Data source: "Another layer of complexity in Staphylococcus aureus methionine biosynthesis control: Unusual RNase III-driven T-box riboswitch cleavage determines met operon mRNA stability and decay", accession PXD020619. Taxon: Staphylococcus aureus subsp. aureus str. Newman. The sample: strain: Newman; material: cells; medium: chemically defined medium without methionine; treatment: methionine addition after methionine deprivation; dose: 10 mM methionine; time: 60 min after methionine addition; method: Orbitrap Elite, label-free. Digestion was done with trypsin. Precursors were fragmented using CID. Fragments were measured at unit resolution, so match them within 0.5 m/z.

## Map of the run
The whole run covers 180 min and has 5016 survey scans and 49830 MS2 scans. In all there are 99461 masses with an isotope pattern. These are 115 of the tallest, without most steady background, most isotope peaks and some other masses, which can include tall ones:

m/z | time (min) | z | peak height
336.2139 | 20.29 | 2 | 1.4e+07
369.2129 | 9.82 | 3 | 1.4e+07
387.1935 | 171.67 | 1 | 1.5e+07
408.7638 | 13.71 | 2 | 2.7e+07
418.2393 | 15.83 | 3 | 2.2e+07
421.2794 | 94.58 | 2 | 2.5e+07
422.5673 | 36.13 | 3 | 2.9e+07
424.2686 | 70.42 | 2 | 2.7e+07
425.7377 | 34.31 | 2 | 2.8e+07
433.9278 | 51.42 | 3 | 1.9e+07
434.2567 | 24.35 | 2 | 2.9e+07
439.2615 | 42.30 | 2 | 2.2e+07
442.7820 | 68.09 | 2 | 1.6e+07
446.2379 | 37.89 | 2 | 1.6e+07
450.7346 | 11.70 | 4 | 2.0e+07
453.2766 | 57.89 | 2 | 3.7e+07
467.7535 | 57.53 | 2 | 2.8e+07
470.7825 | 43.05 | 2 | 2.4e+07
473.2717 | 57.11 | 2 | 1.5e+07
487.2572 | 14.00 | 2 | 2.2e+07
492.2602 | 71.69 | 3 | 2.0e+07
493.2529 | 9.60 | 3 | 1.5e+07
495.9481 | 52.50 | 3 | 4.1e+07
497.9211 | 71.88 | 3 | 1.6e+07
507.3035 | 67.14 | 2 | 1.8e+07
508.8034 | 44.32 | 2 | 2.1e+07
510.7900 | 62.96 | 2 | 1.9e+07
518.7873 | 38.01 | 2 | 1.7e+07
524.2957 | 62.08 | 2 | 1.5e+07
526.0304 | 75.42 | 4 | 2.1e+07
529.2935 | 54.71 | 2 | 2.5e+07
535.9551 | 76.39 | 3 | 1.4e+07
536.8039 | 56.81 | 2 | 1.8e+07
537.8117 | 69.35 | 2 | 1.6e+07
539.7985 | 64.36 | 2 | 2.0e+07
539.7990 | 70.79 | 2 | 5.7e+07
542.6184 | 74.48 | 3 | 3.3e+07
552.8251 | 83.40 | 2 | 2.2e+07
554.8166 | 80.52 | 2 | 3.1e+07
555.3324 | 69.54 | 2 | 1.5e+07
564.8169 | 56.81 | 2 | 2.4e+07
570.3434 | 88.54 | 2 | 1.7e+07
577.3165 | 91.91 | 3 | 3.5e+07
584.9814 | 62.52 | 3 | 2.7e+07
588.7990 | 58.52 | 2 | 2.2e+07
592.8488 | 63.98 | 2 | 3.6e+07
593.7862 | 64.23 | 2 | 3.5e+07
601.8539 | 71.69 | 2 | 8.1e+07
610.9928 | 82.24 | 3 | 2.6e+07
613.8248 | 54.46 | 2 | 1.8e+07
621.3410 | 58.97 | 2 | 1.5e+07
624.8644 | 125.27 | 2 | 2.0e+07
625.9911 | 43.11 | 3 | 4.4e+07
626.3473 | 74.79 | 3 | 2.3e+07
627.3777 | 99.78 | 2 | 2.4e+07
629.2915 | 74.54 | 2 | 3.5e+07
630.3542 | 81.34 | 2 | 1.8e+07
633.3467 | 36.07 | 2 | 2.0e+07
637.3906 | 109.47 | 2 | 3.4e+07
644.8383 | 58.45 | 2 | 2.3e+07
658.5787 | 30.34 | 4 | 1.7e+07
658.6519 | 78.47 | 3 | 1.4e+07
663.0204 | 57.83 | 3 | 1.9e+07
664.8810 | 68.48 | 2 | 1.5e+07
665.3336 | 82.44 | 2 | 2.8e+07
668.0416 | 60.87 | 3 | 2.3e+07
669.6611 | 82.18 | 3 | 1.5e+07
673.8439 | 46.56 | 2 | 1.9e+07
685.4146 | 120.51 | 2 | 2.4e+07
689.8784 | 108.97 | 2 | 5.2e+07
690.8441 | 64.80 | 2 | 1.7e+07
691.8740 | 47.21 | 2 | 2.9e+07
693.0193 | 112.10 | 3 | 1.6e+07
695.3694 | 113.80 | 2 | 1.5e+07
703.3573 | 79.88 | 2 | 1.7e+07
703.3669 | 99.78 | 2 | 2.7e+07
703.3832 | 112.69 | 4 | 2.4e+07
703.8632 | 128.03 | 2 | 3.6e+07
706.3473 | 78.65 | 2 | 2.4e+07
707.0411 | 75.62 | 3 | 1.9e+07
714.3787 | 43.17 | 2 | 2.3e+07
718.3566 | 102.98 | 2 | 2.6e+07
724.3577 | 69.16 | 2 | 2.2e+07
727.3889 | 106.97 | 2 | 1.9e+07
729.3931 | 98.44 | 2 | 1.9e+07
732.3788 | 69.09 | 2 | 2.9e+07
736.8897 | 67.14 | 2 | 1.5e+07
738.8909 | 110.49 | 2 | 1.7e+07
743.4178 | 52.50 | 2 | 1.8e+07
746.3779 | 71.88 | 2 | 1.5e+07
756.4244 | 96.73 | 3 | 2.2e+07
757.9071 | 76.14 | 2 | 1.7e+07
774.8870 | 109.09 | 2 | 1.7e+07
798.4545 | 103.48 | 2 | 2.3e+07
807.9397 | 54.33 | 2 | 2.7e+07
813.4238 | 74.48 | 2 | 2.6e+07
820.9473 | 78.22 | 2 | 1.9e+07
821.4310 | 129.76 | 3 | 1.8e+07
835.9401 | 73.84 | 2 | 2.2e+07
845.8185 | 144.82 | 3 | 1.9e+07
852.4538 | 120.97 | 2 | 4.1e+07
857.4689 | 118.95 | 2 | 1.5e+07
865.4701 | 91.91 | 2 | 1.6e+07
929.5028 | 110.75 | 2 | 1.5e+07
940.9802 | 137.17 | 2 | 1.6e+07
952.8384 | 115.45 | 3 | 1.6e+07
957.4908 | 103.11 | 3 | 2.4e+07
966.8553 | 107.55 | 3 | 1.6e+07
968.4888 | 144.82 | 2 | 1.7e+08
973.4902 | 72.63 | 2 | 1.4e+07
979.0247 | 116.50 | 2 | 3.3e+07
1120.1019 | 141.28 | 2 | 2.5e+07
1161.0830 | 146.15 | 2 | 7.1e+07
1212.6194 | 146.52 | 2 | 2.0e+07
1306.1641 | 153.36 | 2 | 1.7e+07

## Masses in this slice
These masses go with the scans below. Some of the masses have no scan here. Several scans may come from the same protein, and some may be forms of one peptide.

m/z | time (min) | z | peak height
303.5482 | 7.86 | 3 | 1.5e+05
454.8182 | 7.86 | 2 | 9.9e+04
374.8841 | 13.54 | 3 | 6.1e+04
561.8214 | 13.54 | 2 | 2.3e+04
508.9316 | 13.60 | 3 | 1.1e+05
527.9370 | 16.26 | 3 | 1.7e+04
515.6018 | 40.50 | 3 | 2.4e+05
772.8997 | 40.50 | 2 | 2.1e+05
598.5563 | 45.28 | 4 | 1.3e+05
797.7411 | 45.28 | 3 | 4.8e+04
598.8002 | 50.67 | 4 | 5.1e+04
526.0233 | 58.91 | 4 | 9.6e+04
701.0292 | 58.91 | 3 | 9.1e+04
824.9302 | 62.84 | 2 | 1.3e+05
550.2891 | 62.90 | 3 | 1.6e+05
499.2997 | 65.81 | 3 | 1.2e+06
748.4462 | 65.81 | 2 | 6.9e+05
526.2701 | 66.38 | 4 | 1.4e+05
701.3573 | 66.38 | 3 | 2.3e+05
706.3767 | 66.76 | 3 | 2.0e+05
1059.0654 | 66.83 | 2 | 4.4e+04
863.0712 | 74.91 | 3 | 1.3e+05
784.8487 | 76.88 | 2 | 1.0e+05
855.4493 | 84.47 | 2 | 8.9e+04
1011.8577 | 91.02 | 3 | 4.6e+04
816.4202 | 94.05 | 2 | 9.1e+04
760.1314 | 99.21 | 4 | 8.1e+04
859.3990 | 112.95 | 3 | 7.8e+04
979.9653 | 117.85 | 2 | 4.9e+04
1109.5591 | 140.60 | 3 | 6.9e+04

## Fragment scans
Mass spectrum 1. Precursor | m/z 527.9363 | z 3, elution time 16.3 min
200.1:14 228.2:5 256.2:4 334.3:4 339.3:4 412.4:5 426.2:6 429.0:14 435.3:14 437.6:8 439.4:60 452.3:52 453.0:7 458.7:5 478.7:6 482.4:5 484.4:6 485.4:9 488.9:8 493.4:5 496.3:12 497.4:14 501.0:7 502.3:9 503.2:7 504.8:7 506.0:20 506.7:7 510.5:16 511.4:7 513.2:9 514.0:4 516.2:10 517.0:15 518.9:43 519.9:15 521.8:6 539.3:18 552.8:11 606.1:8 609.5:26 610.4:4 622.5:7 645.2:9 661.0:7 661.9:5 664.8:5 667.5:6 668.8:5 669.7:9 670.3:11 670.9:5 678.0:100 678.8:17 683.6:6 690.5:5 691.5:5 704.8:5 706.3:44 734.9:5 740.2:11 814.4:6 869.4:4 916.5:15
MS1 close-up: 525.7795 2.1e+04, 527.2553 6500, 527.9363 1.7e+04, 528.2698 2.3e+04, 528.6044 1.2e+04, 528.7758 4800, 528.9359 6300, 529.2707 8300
Labelled peaks:
502.3: y9^2
552.8: y10^2 +T
609.5: y11^2 +L
706.3: y12^2 +H[+57.0215]
485.4: y4-18
Ranking:
- AVH[+57.0215]LTEQGADKAER	doubtful
- [+57.0215]-AVHLTEQGADKAER	doubtful
The fragments leave the site open.
Protein: Protein translocase subunit SecA 1 (secA1, A6QF62), if the peptide is right

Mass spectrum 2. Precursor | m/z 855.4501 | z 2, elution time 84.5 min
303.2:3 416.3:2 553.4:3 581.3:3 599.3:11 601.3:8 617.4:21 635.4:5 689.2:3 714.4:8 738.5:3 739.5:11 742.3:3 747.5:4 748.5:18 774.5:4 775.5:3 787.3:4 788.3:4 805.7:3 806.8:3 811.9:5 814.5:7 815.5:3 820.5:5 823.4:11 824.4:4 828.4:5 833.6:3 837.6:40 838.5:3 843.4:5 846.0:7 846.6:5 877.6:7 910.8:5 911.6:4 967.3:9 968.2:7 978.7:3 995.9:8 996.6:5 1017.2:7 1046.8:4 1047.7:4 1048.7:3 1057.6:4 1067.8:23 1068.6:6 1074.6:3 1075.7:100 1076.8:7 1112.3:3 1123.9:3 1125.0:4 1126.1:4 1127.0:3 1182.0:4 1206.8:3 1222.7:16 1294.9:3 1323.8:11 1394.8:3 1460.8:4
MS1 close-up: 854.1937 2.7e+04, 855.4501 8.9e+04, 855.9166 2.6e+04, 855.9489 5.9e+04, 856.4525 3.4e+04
Labelled peaks:
303.2: y3 +AGR
416.3: y4 +L
601.3: y6 +NA
877.6: y8 +YL
978.7: y9 +T
1075.7: y10 +P
1222.7: y11 +M[+15.9949]
1323.8: y12 +T
1394.8: y13 +A
748.5: y14^2 +T
635.4: b6
833.6: b8 +PT
996.6: b9 +Y
1057.6: y10-18
739.5: y14-18^2
617.4: b6-18
1460.8: b14-18
714.4: b7-18 or y7
846.6: prec-18^2
1076.8: y10 13C
Ranking:
- TLTATM[+15.9949]PTYLNALAGR	confident
Protein: Protein translocase subunit SecA 1 (secA1, A6QF62)

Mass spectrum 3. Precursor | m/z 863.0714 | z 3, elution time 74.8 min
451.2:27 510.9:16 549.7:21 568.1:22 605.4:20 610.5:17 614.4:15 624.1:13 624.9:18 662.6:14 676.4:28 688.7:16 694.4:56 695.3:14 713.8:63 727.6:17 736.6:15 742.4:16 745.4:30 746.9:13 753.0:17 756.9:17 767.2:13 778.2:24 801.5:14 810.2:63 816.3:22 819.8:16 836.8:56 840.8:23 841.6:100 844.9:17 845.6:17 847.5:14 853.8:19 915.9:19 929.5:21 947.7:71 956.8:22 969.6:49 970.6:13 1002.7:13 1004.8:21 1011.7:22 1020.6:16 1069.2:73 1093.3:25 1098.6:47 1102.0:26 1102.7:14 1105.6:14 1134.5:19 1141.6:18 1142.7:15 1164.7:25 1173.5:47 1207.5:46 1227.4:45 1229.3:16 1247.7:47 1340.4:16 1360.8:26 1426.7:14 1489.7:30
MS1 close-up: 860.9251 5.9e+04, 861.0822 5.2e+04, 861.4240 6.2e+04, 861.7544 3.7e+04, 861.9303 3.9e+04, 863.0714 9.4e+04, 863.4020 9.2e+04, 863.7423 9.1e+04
Labelled peaks:
451.2: y3 +FER
694.4: y5 +NE
841.6: y6 +M[+15.9949]
969.6: y7 +Q
1098.6: y8 +E
1227.4: y9 +E
614.4: y9^2
727.6: y11^2 +IL
956.8: y15^2
1020.6: y16^2 +Q
1102.0: y17^2 +Y
1173.5: y19^2 +AA
676.4: b6
1134.5: b10
568.1: b10^2
1247.7: b11 +I
1360.8: b12 +L
1489.7: b13 +E
810.2: b14^2 +E
947.7: b16^2 +QM[+15.9949]
1004.8: b17^2 +N
1069.2: b18^2 +E
1207.5: b20^2 +FE
736.6: b13-18^2
745.4: b13^2 or b7-18
695.3: y5 13C
970.6: y7 13C
Ranking:
- IEAAYQSQKDILEEQM[+15.9949]NEFER	confident
Protein: Protein translocase subunit SecA 1 (secA1, A6QF62)

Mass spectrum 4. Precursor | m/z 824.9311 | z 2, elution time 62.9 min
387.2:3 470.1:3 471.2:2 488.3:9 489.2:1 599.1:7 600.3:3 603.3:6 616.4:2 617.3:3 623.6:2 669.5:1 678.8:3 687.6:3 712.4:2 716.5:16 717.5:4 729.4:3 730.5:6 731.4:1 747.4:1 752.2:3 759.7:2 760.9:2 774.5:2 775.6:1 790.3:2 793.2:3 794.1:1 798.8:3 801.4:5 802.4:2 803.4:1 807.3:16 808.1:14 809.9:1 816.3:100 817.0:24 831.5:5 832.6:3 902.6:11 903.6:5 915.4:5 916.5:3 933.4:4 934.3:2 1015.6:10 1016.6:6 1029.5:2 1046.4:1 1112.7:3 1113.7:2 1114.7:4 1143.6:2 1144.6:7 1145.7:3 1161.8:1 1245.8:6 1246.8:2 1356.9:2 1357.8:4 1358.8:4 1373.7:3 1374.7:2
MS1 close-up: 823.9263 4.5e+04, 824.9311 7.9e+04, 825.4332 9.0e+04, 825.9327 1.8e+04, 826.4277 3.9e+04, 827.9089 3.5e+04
Labelled peaks:
603.3: y5
716.5: y6 +I
831.5: y7 +D
902.6: y8 +A
1015.6: y9 +L
1245.8: y11 +TE
1373.7: y12 +Q
687.6: y12^2
933.4: b8
387.2: b3-17
617.3: b5-17
729.4: b6-18
730.5: b6-17
801.4: b7-17
915.4: b8-18
488.3: y4 or b4-17
816.3: prec-18^2
717.5: y6 13C
731.4: b6-17 13C
802.4: b7-17 13C
832.6: y7 13C
903.6: y8 13C
934.3: b8 13C
1016.6: y9 13C
1246.8: y11 13C
Ranking:
- QFQTELADIDNVKK	confident
Protein: Protein translocase subunit SecA 1 (secA1, A6QF62)

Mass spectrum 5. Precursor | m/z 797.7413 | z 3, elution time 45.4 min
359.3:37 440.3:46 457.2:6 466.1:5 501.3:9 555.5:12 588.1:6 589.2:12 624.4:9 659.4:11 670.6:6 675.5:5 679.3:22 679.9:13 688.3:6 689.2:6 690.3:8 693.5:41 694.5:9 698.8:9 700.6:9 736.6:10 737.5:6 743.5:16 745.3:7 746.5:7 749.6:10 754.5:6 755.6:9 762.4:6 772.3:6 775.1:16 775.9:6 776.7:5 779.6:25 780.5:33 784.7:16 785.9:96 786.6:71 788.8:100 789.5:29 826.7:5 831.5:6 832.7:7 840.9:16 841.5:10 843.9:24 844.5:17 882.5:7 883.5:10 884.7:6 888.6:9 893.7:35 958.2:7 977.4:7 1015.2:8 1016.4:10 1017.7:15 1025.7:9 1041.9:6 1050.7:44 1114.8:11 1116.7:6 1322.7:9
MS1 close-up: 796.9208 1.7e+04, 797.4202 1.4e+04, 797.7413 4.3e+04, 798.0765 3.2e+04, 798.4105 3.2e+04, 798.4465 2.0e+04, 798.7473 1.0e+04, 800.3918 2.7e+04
Labelled peaks:
693.5: y6
977.4: y9 +NGI
679.3: y12^2 +HNE
843.9: y15^2 +TLD
893.7: y16^2 +V
1015.2: y18^2 +NE
1050.7: y19^2 +A
675.5: y6-18
589.2: b5-17
688.3: b6-17
1016.4: b9-18
698.8: b12-18^2
840.9: b15-18^2
789.5: y7-17 or b7-17
694.5: y6 13C
Ranking:
- QYANEVTLDHNENGIPHALKK	fairly confident
Protein: Haloacid dehalogenase-like hydrolase (NWMN_1243, A0A0H3K7X2)

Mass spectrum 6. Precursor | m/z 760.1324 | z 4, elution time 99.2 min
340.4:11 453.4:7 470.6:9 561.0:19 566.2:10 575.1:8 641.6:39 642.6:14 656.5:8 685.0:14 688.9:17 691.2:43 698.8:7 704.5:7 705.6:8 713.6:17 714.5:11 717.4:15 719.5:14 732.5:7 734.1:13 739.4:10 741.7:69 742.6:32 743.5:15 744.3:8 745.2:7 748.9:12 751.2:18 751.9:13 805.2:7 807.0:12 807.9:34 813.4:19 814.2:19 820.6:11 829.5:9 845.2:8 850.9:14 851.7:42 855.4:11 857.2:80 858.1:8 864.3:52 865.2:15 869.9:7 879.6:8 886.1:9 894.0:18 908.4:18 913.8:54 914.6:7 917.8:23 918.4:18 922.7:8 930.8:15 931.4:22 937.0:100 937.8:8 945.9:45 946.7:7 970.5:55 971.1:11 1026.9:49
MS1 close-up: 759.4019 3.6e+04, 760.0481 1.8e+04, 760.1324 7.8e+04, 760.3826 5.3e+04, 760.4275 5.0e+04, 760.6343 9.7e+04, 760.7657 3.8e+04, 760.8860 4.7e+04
Labelled peaks:
641.6: y11^2
691.2: y12^2 +V
807.0: y14^2 +MT
864.3: y15^2 +N
945.9: y16^2 +Y
575.1: b9^2
656.5: b10^2 +Y
713.6: b11^2 +N
829.5: b13^2 +MT
732.5: y13-18^2
869.9: b14-18^2
741.7: y13^2 or y6
Ranking:
- TEEEEFRNIYNMTVTQIPTNKPVQR	fairly confident
Protein: Protein translocase subunit SecA 1 (secA1, A6QF62)

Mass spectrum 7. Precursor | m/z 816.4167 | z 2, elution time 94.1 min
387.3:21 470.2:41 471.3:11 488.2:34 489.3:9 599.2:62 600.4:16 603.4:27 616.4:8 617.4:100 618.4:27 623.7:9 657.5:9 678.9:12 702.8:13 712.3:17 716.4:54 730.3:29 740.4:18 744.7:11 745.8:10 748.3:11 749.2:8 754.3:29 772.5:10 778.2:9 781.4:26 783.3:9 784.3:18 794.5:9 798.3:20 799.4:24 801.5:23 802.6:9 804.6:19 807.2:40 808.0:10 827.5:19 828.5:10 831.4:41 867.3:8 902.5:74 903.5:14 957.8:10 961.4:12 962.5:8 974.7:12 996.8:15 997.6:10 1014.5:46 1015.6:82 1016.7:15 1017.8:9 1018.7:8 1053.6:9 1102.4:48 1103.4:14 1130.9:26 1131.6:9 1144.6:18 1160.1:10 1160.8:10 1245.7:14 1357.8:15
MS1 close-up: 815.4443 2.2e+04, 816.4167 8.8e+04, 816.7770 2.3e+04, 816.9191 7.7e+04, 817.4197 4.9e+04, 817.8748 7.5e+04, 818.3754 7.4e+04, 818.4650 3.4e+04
Relative to scan 4, the neutral mass is about 17.03 Da lighter. Recurring here: scan 4's y5, y6, y7, y8, y9 and y11.
Labelled peaks:
603.4: y5
716.4: y6 +I
831.4: y7 +D
902.5: y8 +A
1015.6: y9 +L
1245.7: y11 +TE
387.3: b3 +[-17.0265]-QFQ
617.4: b5 +TE
730.3: b6 +L
801.5: b7 +A
1357.8: b12
599.2: b5-18
712.3: b6-18
784.3: b7-17
470.2: b4-18 or y4-18
488.2: b4 or y4
1144.6: y10 or b10
807.2: prec-18^2
618.4: b5 13C
802.6: b7 13C
903.5: y8 13C
1016.7: y9 13C
Ranking:
- [-17.0265]-QFQTELADIDNVKK	confident
Protein: Protein translocase subunit SecA 1 (secA1, A6QF62)

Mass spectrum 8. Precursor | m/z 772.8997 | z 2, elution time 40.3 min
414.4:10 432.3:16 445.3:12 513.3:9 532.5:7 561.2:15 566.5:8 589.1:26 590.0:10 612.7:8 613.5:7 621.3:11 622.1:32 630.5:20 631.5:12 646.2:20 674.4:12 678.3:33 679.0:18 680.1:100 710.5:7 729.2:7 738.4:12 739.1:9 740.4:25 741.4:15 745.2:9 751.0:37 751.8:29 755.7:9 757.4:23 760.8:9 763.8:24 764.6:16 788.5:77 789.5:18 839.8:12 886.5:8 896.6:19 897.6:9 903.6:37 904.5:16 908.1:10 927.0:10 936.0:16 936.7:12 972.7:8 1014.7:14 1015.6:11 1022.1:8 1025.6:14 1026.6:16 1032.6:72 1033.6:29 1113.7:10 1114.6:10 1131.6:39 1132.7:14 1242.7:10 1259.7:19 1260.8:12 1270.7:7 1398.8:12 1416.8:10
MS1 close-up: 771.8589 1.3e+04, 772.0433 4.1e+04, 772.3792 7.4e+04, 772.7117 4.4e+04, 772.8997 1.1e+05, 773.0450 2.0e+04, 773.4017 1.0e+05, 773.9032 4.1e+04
Labelled peaks:
432.3: y3 +REK
561.2: y4 +E
674.4: y5 +I
788.5: y6 +N
903.6: y7 +D
1032.6: y8 +E
1131.6: y9 +V
566.5: y9^2
1259.7: y10 +Q
630.5: y10^2
680.1: y11^2 +V
414.4: b4
513.3: b5 +V
757.4: b7 +ED
1398.8: b12
886.5: y7-17
740.4: b7-17
1113.7: b10 or y9-18
763.8: prec-18^2
741.4: b7-17 13C
789.5: y6 13C
904.5: y7 13C
1033.6: y8 13C
1132.7: y9 13C
1260.8: y10 13C
Ranking:
- SVVQVEDNIEREK	confident
Protein: Protein translocase subunit SecA 1 (secA1, A6QF62)

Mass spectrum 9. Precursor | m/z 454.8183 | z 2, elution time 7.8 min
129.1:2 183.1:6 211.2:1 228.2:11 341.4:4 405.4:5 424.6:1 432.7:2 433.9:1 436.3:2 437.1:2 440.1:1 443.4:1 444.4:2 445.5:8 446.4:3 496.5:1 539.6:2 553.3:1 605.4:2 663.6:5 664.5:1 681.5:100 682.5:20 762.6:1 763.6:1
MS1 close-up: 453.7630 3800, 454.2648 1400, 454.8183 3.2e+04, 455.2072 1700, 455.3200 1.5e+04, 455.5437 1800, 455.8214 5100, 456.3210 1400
Labelled peaks:
681.5: y6
405.4: y7^2 +K
228.2: b2 +VK
663.6: b6
762.6: b7 +V
436.3: b4-17
445.5: prec-18^2
682.5: y6 13C
Ranking:
- VKPKPIVK	fairly confident
Protein: Protein translocase subunit SecA 1 (secA1, A6QF62)

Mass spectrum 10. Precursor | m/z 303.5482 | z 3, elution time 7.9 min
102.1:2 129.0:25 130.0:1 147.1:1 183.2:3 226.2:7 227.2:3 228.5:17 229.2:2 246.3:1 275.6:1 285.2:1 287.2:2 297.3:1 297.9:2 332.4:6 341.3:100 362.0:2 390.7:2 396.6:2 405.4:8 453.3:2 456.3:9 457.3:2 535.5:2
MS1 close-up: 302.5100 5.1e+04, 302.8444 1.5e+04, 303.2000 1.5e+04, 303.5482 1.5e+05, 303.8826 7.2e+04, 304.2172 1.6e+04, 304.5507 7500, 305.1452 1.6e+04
Labelled peaks:
456.3: y4
405.4: y7^2 +KPK
453.3: b4
129.0: y1-18
341.3: y6^2 or y3-18
457.3: y4 13C
Ranking:
- VKPKPIVK	confident
Protein: Protein translocase subunit SecA 1 (secA1, A6QF62)

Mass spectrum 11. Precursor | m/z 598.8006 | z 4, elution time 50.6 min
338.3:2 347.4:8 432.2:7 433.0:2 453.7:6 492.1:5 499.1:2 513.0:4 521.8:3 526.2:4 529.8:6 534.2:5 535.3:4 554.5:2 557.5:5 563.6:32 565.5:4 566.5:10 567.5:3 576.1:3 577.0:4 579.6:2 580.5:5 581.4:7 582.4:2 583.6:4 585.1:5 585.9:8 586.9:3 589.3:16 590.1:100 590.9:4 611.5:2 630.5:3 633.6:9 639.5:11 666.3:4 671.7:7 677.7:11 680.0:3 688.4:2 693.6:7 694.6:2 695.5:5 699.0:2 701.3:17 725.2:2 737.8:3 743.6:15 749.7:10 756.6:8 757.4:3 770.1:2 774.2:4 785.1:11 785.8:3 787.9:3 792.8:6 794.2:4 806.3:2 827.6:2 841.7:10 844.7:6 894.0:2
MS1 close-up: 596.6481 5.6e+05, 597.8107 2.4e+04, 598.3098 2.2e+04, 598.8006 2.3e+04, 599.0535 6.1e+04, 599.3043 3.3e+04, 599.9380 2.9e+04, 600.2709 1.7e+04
Labelled peaks:
347.4: y6^2
563.6: y15^3
677.7: y18^3 +NEV
589.3: b5-17
756.6: b13-18^2
639.5: y17^3 or b17-18^3
749.7: b20^3 or y20-18^3
785.1: b14-18^2 or y14-18^2
841.7: b15-18^2 or b15-17^2
Ranking:
- QYANEVTLDHNEN[+0.9840]GIPHALKK	leaning
- QYANEVTLDHN[+0.9840]ENGIPHALKK	doubtful
The fragments leave the site open.
Protein: Haloacid dehalogenase-like hydrolase (NWMN_1243, A0A0H3K7X2)

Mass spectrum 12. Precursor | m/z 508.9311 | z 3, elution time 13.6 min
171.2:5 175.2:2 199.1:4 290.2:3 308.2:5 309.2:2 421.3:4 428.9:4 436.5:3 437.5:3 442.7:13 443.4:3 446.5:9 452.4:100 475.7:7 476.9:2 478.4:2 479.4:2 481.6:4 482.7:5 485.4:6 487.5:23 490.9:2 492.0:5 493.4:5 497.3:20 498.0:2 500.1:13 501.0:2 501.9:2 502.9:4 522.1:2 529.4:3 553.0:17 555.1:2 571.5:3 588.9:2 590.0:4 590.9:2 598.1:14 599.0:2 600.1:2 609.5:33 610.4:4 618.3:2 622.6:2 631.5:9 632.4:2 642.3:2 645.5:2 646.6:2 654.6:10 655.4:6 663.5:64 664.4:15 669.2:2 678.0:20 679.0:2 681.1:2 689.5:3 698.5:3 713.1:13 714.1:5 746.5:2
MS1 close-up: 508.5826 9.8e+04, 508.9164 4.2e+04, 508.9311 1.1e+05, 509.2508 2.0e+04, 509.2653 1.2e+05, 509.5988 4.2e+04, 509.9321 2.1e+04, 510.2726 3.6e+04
Labelled peaks:
175.2: y1 +R
689.5: y6
746.5: y7 +G
553.0: y10^2 +TEQ
609.5: y11^2 +L
678.0: y12^2 +H
452.4: y12^3
171.2: b2 +AV
308.2: b3 +H
421.3: b4 +L
290.2: b3-18
Ranking:
- AVHLTEQGADKAER	confident
Protein: Protein translocase subunit SecA 1 (secA1, A6QF62)

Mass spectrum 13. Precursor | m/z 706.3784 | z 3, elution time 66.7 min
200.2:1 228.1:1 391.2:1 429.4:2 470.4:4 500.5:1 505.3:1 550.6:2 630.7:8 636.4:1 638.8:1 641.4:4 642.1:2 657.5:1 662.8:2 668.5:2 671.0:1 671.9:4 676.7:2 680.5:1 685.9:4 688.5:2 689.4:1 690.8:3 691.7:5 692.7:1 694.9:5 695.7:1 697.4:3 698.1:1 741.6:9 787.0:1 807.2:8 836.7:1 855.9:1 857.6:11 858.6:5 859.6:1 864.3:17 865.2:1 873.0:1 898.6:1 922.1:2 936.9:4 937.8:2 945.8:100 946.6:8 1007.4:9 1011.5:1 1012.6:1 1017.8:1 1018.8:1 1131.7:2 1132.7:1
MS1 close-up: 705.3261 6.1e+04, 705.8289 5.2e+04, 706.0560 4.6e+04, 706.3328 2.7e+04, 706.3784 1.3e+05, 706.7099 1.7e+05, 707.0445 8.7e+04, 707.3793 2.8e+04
Compared with scan 6, this peptide measures about 920.39 Da lighter. Recurring here: that scan's y11^2, y12^2, y14^2, y15^2 and y16^2.
Labelled peaks:
470.4: y8^2
641.4: y11^2 +TQI
690.8: y12^2 +V
807.2: y14^2 +MT
864.3: y15^2 +N
945.8: y16^2 +Y
630.7: y16^3
668.5: y17^3 +I
741.6: y13^2 or y6
Ranking:
- NIYNMTVTQIPTNKPVQR	confident
Protein: Protein translocase subunit SecA 1 (secA1, A6QF62)

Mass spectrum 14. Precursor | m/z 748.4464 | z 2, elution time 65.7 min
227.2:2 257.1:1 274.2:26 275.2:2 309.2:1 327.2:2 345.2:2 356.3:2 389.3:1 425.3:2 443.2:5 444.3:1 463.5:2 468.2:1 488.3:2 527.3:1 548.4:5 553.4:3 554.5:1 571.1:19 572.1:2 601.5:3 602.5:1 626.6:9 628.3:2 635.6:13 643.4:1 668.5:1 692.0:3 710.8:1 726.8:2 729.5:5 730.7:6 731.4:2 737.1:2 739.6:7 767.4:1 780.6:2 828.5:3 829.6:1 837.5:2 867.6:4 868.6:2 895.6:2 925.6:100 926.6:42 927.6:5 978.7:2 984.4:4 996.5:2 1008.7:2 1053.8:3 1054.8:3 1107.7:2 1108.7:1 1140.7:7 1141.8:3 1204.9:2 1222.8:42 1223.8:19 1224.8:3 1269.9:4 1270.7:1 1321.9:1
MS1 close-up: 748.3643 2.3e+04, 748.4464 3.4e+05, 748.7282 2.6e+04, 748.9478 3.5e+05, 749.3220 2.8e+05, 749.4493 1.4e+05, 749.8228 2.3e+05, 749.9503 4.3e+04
Labelled peaks:
274.2: y2 +VR
389.3: y3 +D
488.3: y4 +V
601.5: y5 +I
729.5: y6 +Q
828.5: y7 +V
925.6: y8 +P
463.5: y8^2
1053.8: y9 +K
1140.7: y10 +S
571.1: y10^2
1269.9: y11 +E
635.6: y11^2
692.0: y12^2 +L
356.3: b3 +LLE
443.2: b4 +S
1008.7: b9
1107.7: b10 +V
1222.8: b11 +D
626.6: y11-18^2
553.4: b5-18
1204.9: b11-18
867.6: a8
444.3: b4 13C
602.5: y5 13C
829.6: y7 13C
926.6: y8 13C
1054.8: y9 13C
1108.7: b10 13C
1141.8: y10 13C
1223.8: b11 13C
1270.7: y11 13C
Ranking:
- LLESKPVQIVDVR	confident
Protein: Uncharacterized protein (NWMN_1650, A0A0H3K8U3)

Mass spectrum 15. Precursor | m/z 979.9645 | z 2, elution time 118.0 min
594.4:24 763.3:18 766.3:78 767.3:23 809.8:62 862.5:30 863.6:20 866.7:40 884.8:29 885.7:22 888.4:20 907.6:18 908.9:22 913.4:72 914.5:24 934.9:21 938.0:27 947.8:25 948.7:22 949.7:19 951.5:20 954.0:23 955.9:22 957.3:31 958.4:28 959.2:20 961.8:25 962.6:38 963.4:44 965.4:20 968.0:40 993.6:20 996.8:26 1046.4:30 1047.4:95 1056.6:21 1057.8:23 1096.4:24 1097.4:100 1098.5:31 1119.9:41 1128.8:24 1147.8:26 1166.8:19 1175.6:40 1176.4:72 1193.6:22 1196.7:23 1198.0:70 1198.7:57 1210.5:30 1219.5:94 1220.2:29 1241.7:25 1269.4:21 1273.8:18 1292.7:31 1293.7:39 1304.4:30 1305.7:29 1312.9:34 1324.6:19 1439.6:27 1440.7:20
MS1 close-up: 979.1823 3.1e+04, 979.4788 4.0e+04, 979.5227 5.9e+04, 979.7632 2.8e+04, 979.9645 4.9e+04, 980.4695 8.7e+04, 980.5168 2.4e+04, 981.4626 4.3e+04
Labelled peaks:
594.4: y5
766.3: y7 +GD
913.4: y8 +F
1097.4: y10 +IA
1196.7: y11 +V
1324.6: y12 +Q
1439.6: y13 +D
763.3: b7
862.5: b8 +V
1193.6: b11 +IAF
767.3: y7 13C
863.6: b8 13C
914.5: y8 13C
1098.5: y10 13C
1440.7: y13 13C
Ranking:
- LGYSVDQVIAFGDSMNDK	fairly confident
Protein: Haloacid dehalogenase-like hydrolase (NWMN_1243, A0A0H3K7X2)

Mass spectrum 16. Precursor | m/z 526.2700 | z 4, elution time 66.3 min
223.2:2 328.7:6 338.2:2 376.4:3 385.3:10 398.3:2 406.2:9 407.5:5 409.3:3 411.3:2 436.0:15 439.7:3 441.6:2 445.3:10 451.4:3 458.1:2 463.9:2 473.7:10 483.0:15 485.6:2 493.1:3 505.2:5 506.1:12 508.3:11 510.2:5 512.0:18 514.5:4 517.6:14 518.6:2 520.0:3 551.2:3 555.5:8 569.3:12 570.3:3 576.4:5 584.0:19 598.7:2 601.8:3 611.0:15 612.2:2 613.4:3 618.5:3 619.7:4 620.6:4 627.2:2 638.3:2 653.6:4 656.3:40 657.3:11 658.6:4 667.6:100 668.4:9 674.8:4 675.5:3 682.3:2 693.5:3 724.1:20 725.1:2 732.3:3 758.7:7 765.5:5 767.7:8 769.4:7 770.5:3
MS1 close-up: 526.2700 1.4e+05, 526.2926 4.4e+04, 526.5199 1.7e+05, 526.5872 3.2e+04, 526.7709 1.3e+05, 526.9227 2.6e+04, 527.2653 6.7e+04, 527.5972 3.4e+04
Labelled peaks:
406.2: y4
569.3: y5 +Y
656.3: y6 +S
769.4: y7 +I
385.3: y7^2
611.0: b10^2
667.6: b11^2 +I
445.3: b11^3
724.1: b12^2 +I
483.0: b12^3
767.7: b13^2 +S
570.3: y5 13C
657.3: y6 13C
770.5: y7 13C
Ranking:
- DLKLPEHHSYIISYN[+0.9840]GSK	leaning
Protein: Haloacid dehalogenase-like hydrolase (NWMN_1243, A0A0H3K7X2), if the peptide is right

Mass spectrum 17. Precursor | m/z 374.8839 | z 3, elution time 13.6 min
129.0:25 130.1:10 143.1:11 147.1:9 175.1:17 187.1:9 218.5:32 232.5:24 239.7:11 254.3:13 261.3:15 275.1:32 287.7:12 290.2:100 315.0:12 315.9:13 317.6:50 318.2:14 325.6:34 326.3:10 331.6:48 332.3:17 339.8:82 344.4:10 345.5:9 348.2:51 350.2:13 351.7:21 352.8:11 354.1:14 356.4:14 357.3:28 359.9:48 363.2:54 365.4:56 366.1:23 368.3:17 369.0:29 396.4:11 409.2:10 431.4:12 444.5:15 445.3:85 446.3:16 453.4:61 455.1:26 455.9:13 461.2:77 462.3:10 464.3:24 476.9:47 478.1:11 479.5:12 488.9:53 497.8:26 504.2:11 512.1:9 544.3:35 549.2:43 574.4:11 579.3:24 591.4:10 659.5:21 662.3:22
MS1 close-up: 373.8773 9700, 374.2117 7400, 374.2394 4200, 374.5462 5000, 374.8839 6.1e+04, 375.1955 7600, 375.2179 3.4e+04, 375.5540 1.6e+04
Labelled peaks:
147.1: y1 +K
445.3: y4 +LNA
544.3: y5 +V
659.5: y6 +D
476.9: y8^2 +RH
464.3: b4
579.3: b5 +D
290.2: b5^2
339.8: b6^2 +V
396.4: b7^2 +L
453.4: b8^2 +N
488.9: b9^2 +A
143.1: a2
Ranking:
- GIRHDVLNAK	confident
Protein: Protein translocase subunit SecA 1 (secA1, A6QF62)

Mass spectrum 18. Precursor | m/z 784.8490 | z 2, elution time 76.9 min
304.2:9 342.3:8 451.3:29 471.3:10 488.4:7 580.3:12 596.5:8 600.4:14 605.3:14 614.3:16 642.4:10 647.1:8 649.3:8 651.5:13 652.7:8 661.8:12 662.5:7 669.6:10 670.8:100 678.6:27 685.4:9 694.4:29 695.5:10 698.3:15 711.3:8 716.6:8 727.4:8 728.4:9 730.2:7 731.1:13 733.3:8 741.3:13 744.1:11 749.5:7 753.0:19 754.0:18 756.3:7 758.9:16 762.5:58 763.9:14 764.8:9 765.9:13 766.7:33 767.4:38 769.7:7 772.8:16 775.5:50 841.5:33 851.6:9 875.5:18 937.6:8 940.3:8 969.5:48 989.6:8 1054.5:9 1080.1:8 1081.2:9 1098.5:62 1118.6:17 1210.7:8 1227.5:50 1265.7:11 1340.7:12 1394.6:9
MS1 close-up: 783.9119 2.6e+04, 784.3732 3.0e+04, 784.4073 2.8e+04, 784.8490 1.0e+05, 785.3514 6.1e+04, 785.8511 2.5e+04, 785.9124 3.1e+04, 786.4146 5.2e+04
Against scan 3, this peptide measures about 1018.51 Da lighter. The peaks in common include that scan's y3, y5, y6, y7, y8, y9, y9^2 and y11^2. Shifted by that mass: scan 3's b12 to 342.3 (b3 here), b13 to 471.3 (b4 here).
Labelled peaks:
304.2: y2 +ER
451.3: y3 +F
580.3: y4 +E
694.4: y5 +N
841.5: y6 +M[+15.9949]
969.5: y7 +Q
1098.5: y8 +E
1227.5: y9 +E
614.3: y9^2
1340.7: y10 +L
670.8: y10^2
727.4: y11^2 +I
342.3: b3 +DIL
471.3: b4 +E
600.4: b5 +E
728.4: b6 +Q
875.5: b7 +M[+15.9949]
989.6: b8 +N
1118.6: b9 +E
1265.7: b10 +F
1394.6: b11 +E
775.5: prec-18^2
695.5: y5 13C
Ranking:
- DILEEQM[+15.9949]NEFER	confident
Protein: Protein translocase subunit SecA 1 (secA1, A6QF62)

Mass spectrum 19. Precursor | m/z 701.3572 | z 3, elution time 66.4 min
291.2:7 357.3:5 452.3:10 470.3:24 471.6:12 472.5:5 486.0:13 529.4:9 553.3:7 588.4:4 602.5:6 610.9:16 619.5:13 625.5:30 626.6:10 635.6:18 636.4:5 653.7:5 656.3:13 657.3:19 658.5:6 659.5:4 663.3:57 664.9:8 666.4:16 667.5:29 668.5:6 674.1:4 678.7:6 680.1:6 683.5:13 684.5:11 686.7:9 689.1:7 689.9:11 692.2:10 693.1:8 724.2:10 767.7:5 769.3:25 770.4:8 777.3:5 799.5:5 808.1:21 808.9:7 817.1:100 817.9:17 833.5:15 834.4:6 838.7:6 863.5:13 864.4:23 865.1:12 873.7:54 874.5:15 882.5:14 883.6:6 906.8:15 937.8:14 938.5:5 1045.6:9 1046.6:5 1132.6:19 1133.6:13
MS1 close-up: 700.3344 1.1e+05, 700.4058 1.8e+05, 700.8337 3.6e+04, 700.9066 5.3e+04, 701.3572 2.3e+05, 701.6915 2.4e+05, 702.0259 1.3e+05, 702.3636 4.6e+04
Labelled peaks:
291.2: y3 +GSK
656.3: y6 +SYN[+0.9840]
769.3: y7 +I
882.5: y8 +I
1045.6: y9 +Y
1132.6: y10 +S
635.6: y11^2 +H
817.1: y14^2 +PEH
873.7: y15^2 +L
937.8: y16^2 +K
625.5: y16^3
663.3: y17^3 +L
357.3: b3 +DLK
470.3: b4 +L
833.5: b7 +PEH
486.0: b8^2 +H
529.4: b9^2 +S
610.9: b10^2 +Y
667.5: b11^2 +I
724.2: b12^2 +I
767.7: b13^2 +S
906.8: b15^2 +YN[+0.9840]
452.3: b4-18
770.4: y7 13C
834.4: b7 13C
883.6: y8 13C
1046.6: y9 13C
1133.6: y10 13C
Ranking:
- DLKLPEHHSYIISYN[+0.9840]GSK	fairly confident
Protein: Haloacid dehalogenase-like hydrolase (NWMN_1243, A0A0H3K7X2)

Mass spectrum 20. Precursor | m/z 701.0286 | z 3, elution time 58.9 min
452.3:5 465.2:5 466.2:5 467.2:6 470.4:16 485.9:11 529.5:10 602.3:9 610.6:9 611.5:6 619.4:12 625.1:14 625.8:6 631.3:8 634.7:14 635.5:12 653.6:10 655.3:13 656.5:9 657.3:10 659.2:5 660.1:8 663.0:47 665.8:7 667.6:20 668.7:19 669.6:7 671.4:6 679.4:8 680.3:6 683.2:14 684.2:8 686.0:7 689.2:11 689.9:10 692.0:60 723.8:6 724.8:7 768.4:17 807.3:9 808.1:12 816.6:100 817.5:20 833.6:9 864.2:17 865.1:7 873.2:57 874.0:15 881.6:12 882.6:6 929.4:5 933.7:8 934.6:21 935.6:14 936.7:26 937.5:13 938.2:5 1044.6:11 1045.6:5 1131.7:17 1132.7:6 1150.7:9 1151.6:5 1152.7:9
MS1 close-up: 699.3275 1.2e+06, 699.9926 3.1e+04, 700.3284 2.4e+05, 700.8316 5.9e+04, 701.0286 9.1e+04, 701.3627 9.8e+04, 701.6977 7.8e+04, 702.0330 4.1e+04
Compared with scan 19, the neutral mass is about 0.99 Da lighter. The peaks in common include that scan's b4, b7, b8^2, b9^2, b11^2, y14^2 and y17^3.
Labelled peaks:
655.3: y6
881.6: y8 +II
1044.6: y9 +Y
1131.7: y10 +S
816.6: y14^2
873.2: y15^2 +L
663.0: y17^3 +LK
470.4: b4
833.6: b7 +PEH
485.9: b8^2 +H
529.5: b9^2 +S
667.6: b11^2 +YI
934.6: b16^2
864.2: y15-18^2
452.3: b4-18
679.4: b6-17
768.4: y7 or y13^2
882.6: y8 13C
1045.6: y9 13C
1132.7: y10 13C
Ranking:
- DLKLPEHHSYIISYNGSK	confident
Protein: Haloacid dehalogenase-like hydrolase (NWMN_1243, A0A0H3K7X2)

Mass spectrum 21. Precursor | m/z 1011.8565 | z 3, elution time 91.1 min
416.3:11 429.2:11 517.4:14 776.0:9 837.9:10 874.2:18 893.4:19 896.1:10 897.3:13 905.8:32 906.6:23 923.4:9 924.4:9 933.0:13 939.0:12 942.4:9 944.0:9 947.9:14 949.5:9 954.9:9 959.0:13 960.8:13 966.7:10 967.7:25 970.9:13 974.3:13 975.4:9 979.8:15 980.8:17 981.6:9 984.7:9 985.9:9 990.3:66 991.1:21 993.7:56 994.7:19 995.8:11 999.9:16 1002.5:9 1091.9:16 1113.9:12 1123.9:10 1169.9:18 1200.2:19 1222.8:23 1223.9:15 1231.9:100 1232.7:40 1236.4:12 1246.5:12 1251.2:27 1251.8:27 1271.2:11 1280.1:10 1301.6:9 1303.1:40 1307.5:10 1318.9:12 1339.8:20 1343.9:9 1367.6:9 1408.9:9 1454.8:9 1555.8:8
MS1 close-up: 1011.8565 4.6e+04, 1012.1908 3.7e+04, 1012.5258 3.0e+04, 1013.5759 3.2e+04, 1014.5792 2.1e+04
Labelled peaks:
429.2: y4
980.8: y9
1454.8: y13
1555.8: y14 +T
905.8: y16^2 +VR
1231.9: y22^2
1303.1: b23^2
1408.9: b25^2 +PN
1339.8: y12 or y24^2
Ranking:
- LLESKPVQ[+0.9840]IVDVRTDEETAM[+15.9949]GYIPNAK	tentative
- LLESKPVQIVDVRTDEETAM[+15.9949]GYIPNAK selected as M+1	doubtful
The 1 Da shift has two readings: isotope or deamidation.
Protein: Uncharacterized protein (NWMN_1650, A0A0H3K8U3), if the peptide is right

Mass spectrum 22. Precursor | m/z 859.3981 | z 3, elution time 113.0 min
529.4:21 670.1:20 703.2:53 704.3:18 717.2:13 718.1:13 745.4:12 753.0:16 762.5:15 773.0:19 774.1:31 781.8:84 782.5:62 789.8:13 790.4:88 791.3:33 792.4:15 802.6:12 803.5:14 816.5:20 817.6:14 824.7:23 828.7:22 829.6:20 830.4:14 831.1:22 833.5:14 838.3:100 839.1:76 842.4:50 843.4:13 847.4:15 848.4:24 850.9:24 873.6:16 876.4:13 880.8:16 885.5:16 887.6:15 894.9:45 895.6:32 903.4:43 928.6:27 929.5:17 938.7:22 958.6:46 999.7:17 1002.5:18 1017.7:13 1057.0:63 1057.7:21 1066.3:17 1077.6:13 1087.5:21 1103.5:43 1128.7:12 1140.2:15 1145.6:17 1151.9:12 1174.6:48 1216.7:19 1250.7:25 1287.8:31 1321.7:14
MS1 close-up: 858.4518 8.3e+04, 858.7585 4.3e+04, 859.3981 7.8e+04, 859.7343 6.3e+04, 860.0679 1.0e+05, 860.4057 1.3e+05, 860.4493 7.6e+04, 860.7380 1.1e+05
Labelled peaks: no assignments
Ranking: no peptide assigned

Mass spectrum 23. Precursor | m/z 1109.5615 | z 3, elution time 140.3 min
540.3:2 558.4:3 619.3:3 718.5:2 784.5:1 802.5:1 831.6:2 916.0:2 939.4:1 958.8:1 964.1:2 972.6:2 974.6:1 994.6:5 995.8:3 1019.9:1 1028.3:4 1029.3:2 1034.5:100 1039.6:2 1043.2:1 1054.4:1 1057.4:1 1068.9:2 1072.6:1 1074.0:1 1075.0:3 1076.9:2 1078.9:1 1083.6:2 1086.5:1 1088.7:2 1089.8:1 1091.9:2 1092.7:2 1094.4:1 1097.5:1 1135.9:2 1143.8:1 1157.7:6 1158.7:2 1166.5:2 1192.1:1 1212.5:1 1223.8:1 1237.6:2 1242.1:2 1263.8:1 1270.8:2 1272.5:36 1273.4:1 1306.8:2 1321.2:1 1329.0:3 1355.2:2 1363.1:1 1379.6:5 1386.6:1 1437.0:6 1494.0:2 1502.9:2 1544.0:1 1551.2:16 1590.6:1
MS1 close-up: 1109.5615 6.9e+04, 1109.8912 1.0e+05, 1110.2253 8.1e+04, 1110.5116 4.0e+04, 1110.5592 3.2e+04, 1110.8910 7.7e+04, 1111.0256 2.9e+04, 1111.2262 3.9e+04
Labelled peaks:
619.3: y6
718.5: y7 +V
831.6: y8 +I
994.6: y9 +Y
1157.7: y10 +Y
1272.5: y22^2
1329.0: y23^2 +I
1379.6: y24^2 +T
1437.0: y25^2 +D
1551.2: y27^2 +PM
1034.5: y27^3
1076.9: b19-18^2
1158.7: y10 13C
Ranking:
- LIPMDTIPDNLNSFNKNEIYYIVC[+57.0215]AGGVR	confident
Protein: Uncharacterized protein (NWMN_1650, A0A0H3K8U3)

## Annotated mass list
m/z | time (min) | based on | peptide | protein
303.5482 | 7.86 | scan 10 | VKPKPIVK | secA1
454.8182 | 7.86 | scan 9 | VKPKPIVK | secA1
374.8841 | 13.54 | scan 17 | GIRHDVLNAK | secA1
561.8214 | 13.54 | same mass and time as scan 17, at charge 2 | GIRHDVLNAK | secA1
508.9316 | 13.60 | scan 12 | AVHLTEQGADKAER | secA1
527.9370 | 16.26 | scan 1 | AVH[+57.0215]LTEQGADKAER (only a guess) | secA1, if the peptide is right
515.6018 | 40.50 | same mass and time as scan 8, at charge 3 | SVVQVEDNIEREK | secA1
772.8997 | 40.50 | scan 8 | SVVQVEDNIEREK | secA1
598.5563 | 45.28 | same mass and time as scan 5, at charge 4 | QYANEVTLDHNENGIPHALKK | Haloacid dehalogenase-like hydrolase (A0A0H3K7X2)
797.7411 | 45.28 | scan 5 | QYANEVTLDHNENGIPHALKK | Haloacid dehalogenase-like hydrolase (A0A0H3K7X2)
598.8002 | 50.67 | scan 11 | QYANEVTLDHNEN[+0.9840]GIPHALKK (site uncertain) | Haloacid dehalogenase-like hydrolase (A0A0H3K7X2)
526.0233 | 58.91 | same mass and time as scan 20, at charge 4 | DLKLPEHHSYIISYNGSK | Haloacid dehalogenase-like hydrolase (A0A0H3K7X2)
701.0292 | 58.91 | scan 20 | DLKLPEHHSYIISYNGSK | Haloacid dehalogenase-like hydrolase (A0A0H3K7X2)
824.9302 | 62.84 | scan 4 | QFQTELADIDNVKK | secA1
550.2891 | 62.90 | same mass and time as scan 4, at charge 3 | QFQTELADIDNVKK | secA1
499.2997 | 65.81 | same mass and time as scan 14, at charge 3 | LLESKPVQIVDVR | Uncharacterized protein (A0A0H3K8U3)
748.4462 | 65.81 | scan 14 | LLESKPVQIVDVR | Uncharacterized protein (A0A0H3K8U3)
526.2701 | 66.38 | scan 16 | DLKLPEHHSYIISYN[+0.9840]GSK (uncertain) | Haloacid dehalogenase-like hydrolase (A0A0H3K7X2), if the peptide is right
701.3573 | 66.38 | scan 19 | DLKLPEHHSYIISYN[+0.9840]GSK | Haloacid dehalogenase-like hydrolase (A0A0H3K7X2)
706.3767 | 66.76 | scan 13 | NIYNMTVTQIPTNKPVQR | secA1
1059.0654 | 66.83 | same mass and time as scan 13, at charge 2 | NIYNMTVTQIPTNKPVQR | secA1
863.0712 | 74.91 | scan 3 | IEAAYQSQKDILEEQM[+15.9949]NEFER | secA1
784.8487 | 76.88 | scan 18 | DILEEQM[+15.9949]NEFER | secA1
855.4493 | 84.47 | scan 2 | TLTATM[+15.9949]PTYLNALAGR | secA1
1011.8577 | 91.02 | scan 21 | LLESKPVQ[+0.9840]IVDVRTDEETAM[+15.9949]GYIPNAK (uncertain) | Uncharacterized protein (A0A0H3K8U3), if the peptide is right
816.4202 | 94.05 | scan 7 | [-17.0265]-QFQTELADIDNVKK | secA1
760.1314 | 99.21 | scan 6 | TEEEEFRNIYNMTVTQIPTNKPVQR | secA1
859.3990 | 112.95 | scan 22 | no label | -
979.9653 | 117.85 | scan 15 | LGYSVDQVIAFGDSMNDK | Haloacid dehalogenase-like hydrolase (A0A0H3K7X2)
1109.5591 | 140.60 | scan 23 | LIPMDTIPDNLNSFNKNEIYYIVC[+57.0215]AGGVR | Uncharacterized protein (A0A0H3K8U3)

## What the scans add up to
- Scans 2, 3, 4, 6, 7, 8, 9, 10, 12, 13, 17 and 18: 10 peptides of Protein translocase subunit SecA 1 (secA1, A6QF62). These scans cover residues 46-59, 113-128, 264-277, 382-406, 459-468, 696-716, 781-793 and 812-819 of its 843 residues. Scan 1 may belong here too.
- Scans 5, 11, 15, 19 and 20: 3 peptides of Haloacid dehalogenase-like hydrolase (NWMN_1243, A0A0H3K7X2). These scans cover residues 57-74, 207-224 and 245-265 of its 267 residues. Scan 16 may belong here too.
- Scans 14 and 23: 2 peptides of Uncharacterized protein (NWMN_1650, A0A0H3K8U3). These scans cover residues 13-25 and 40-68 of its 103 residues. Scan 21 may belong here too.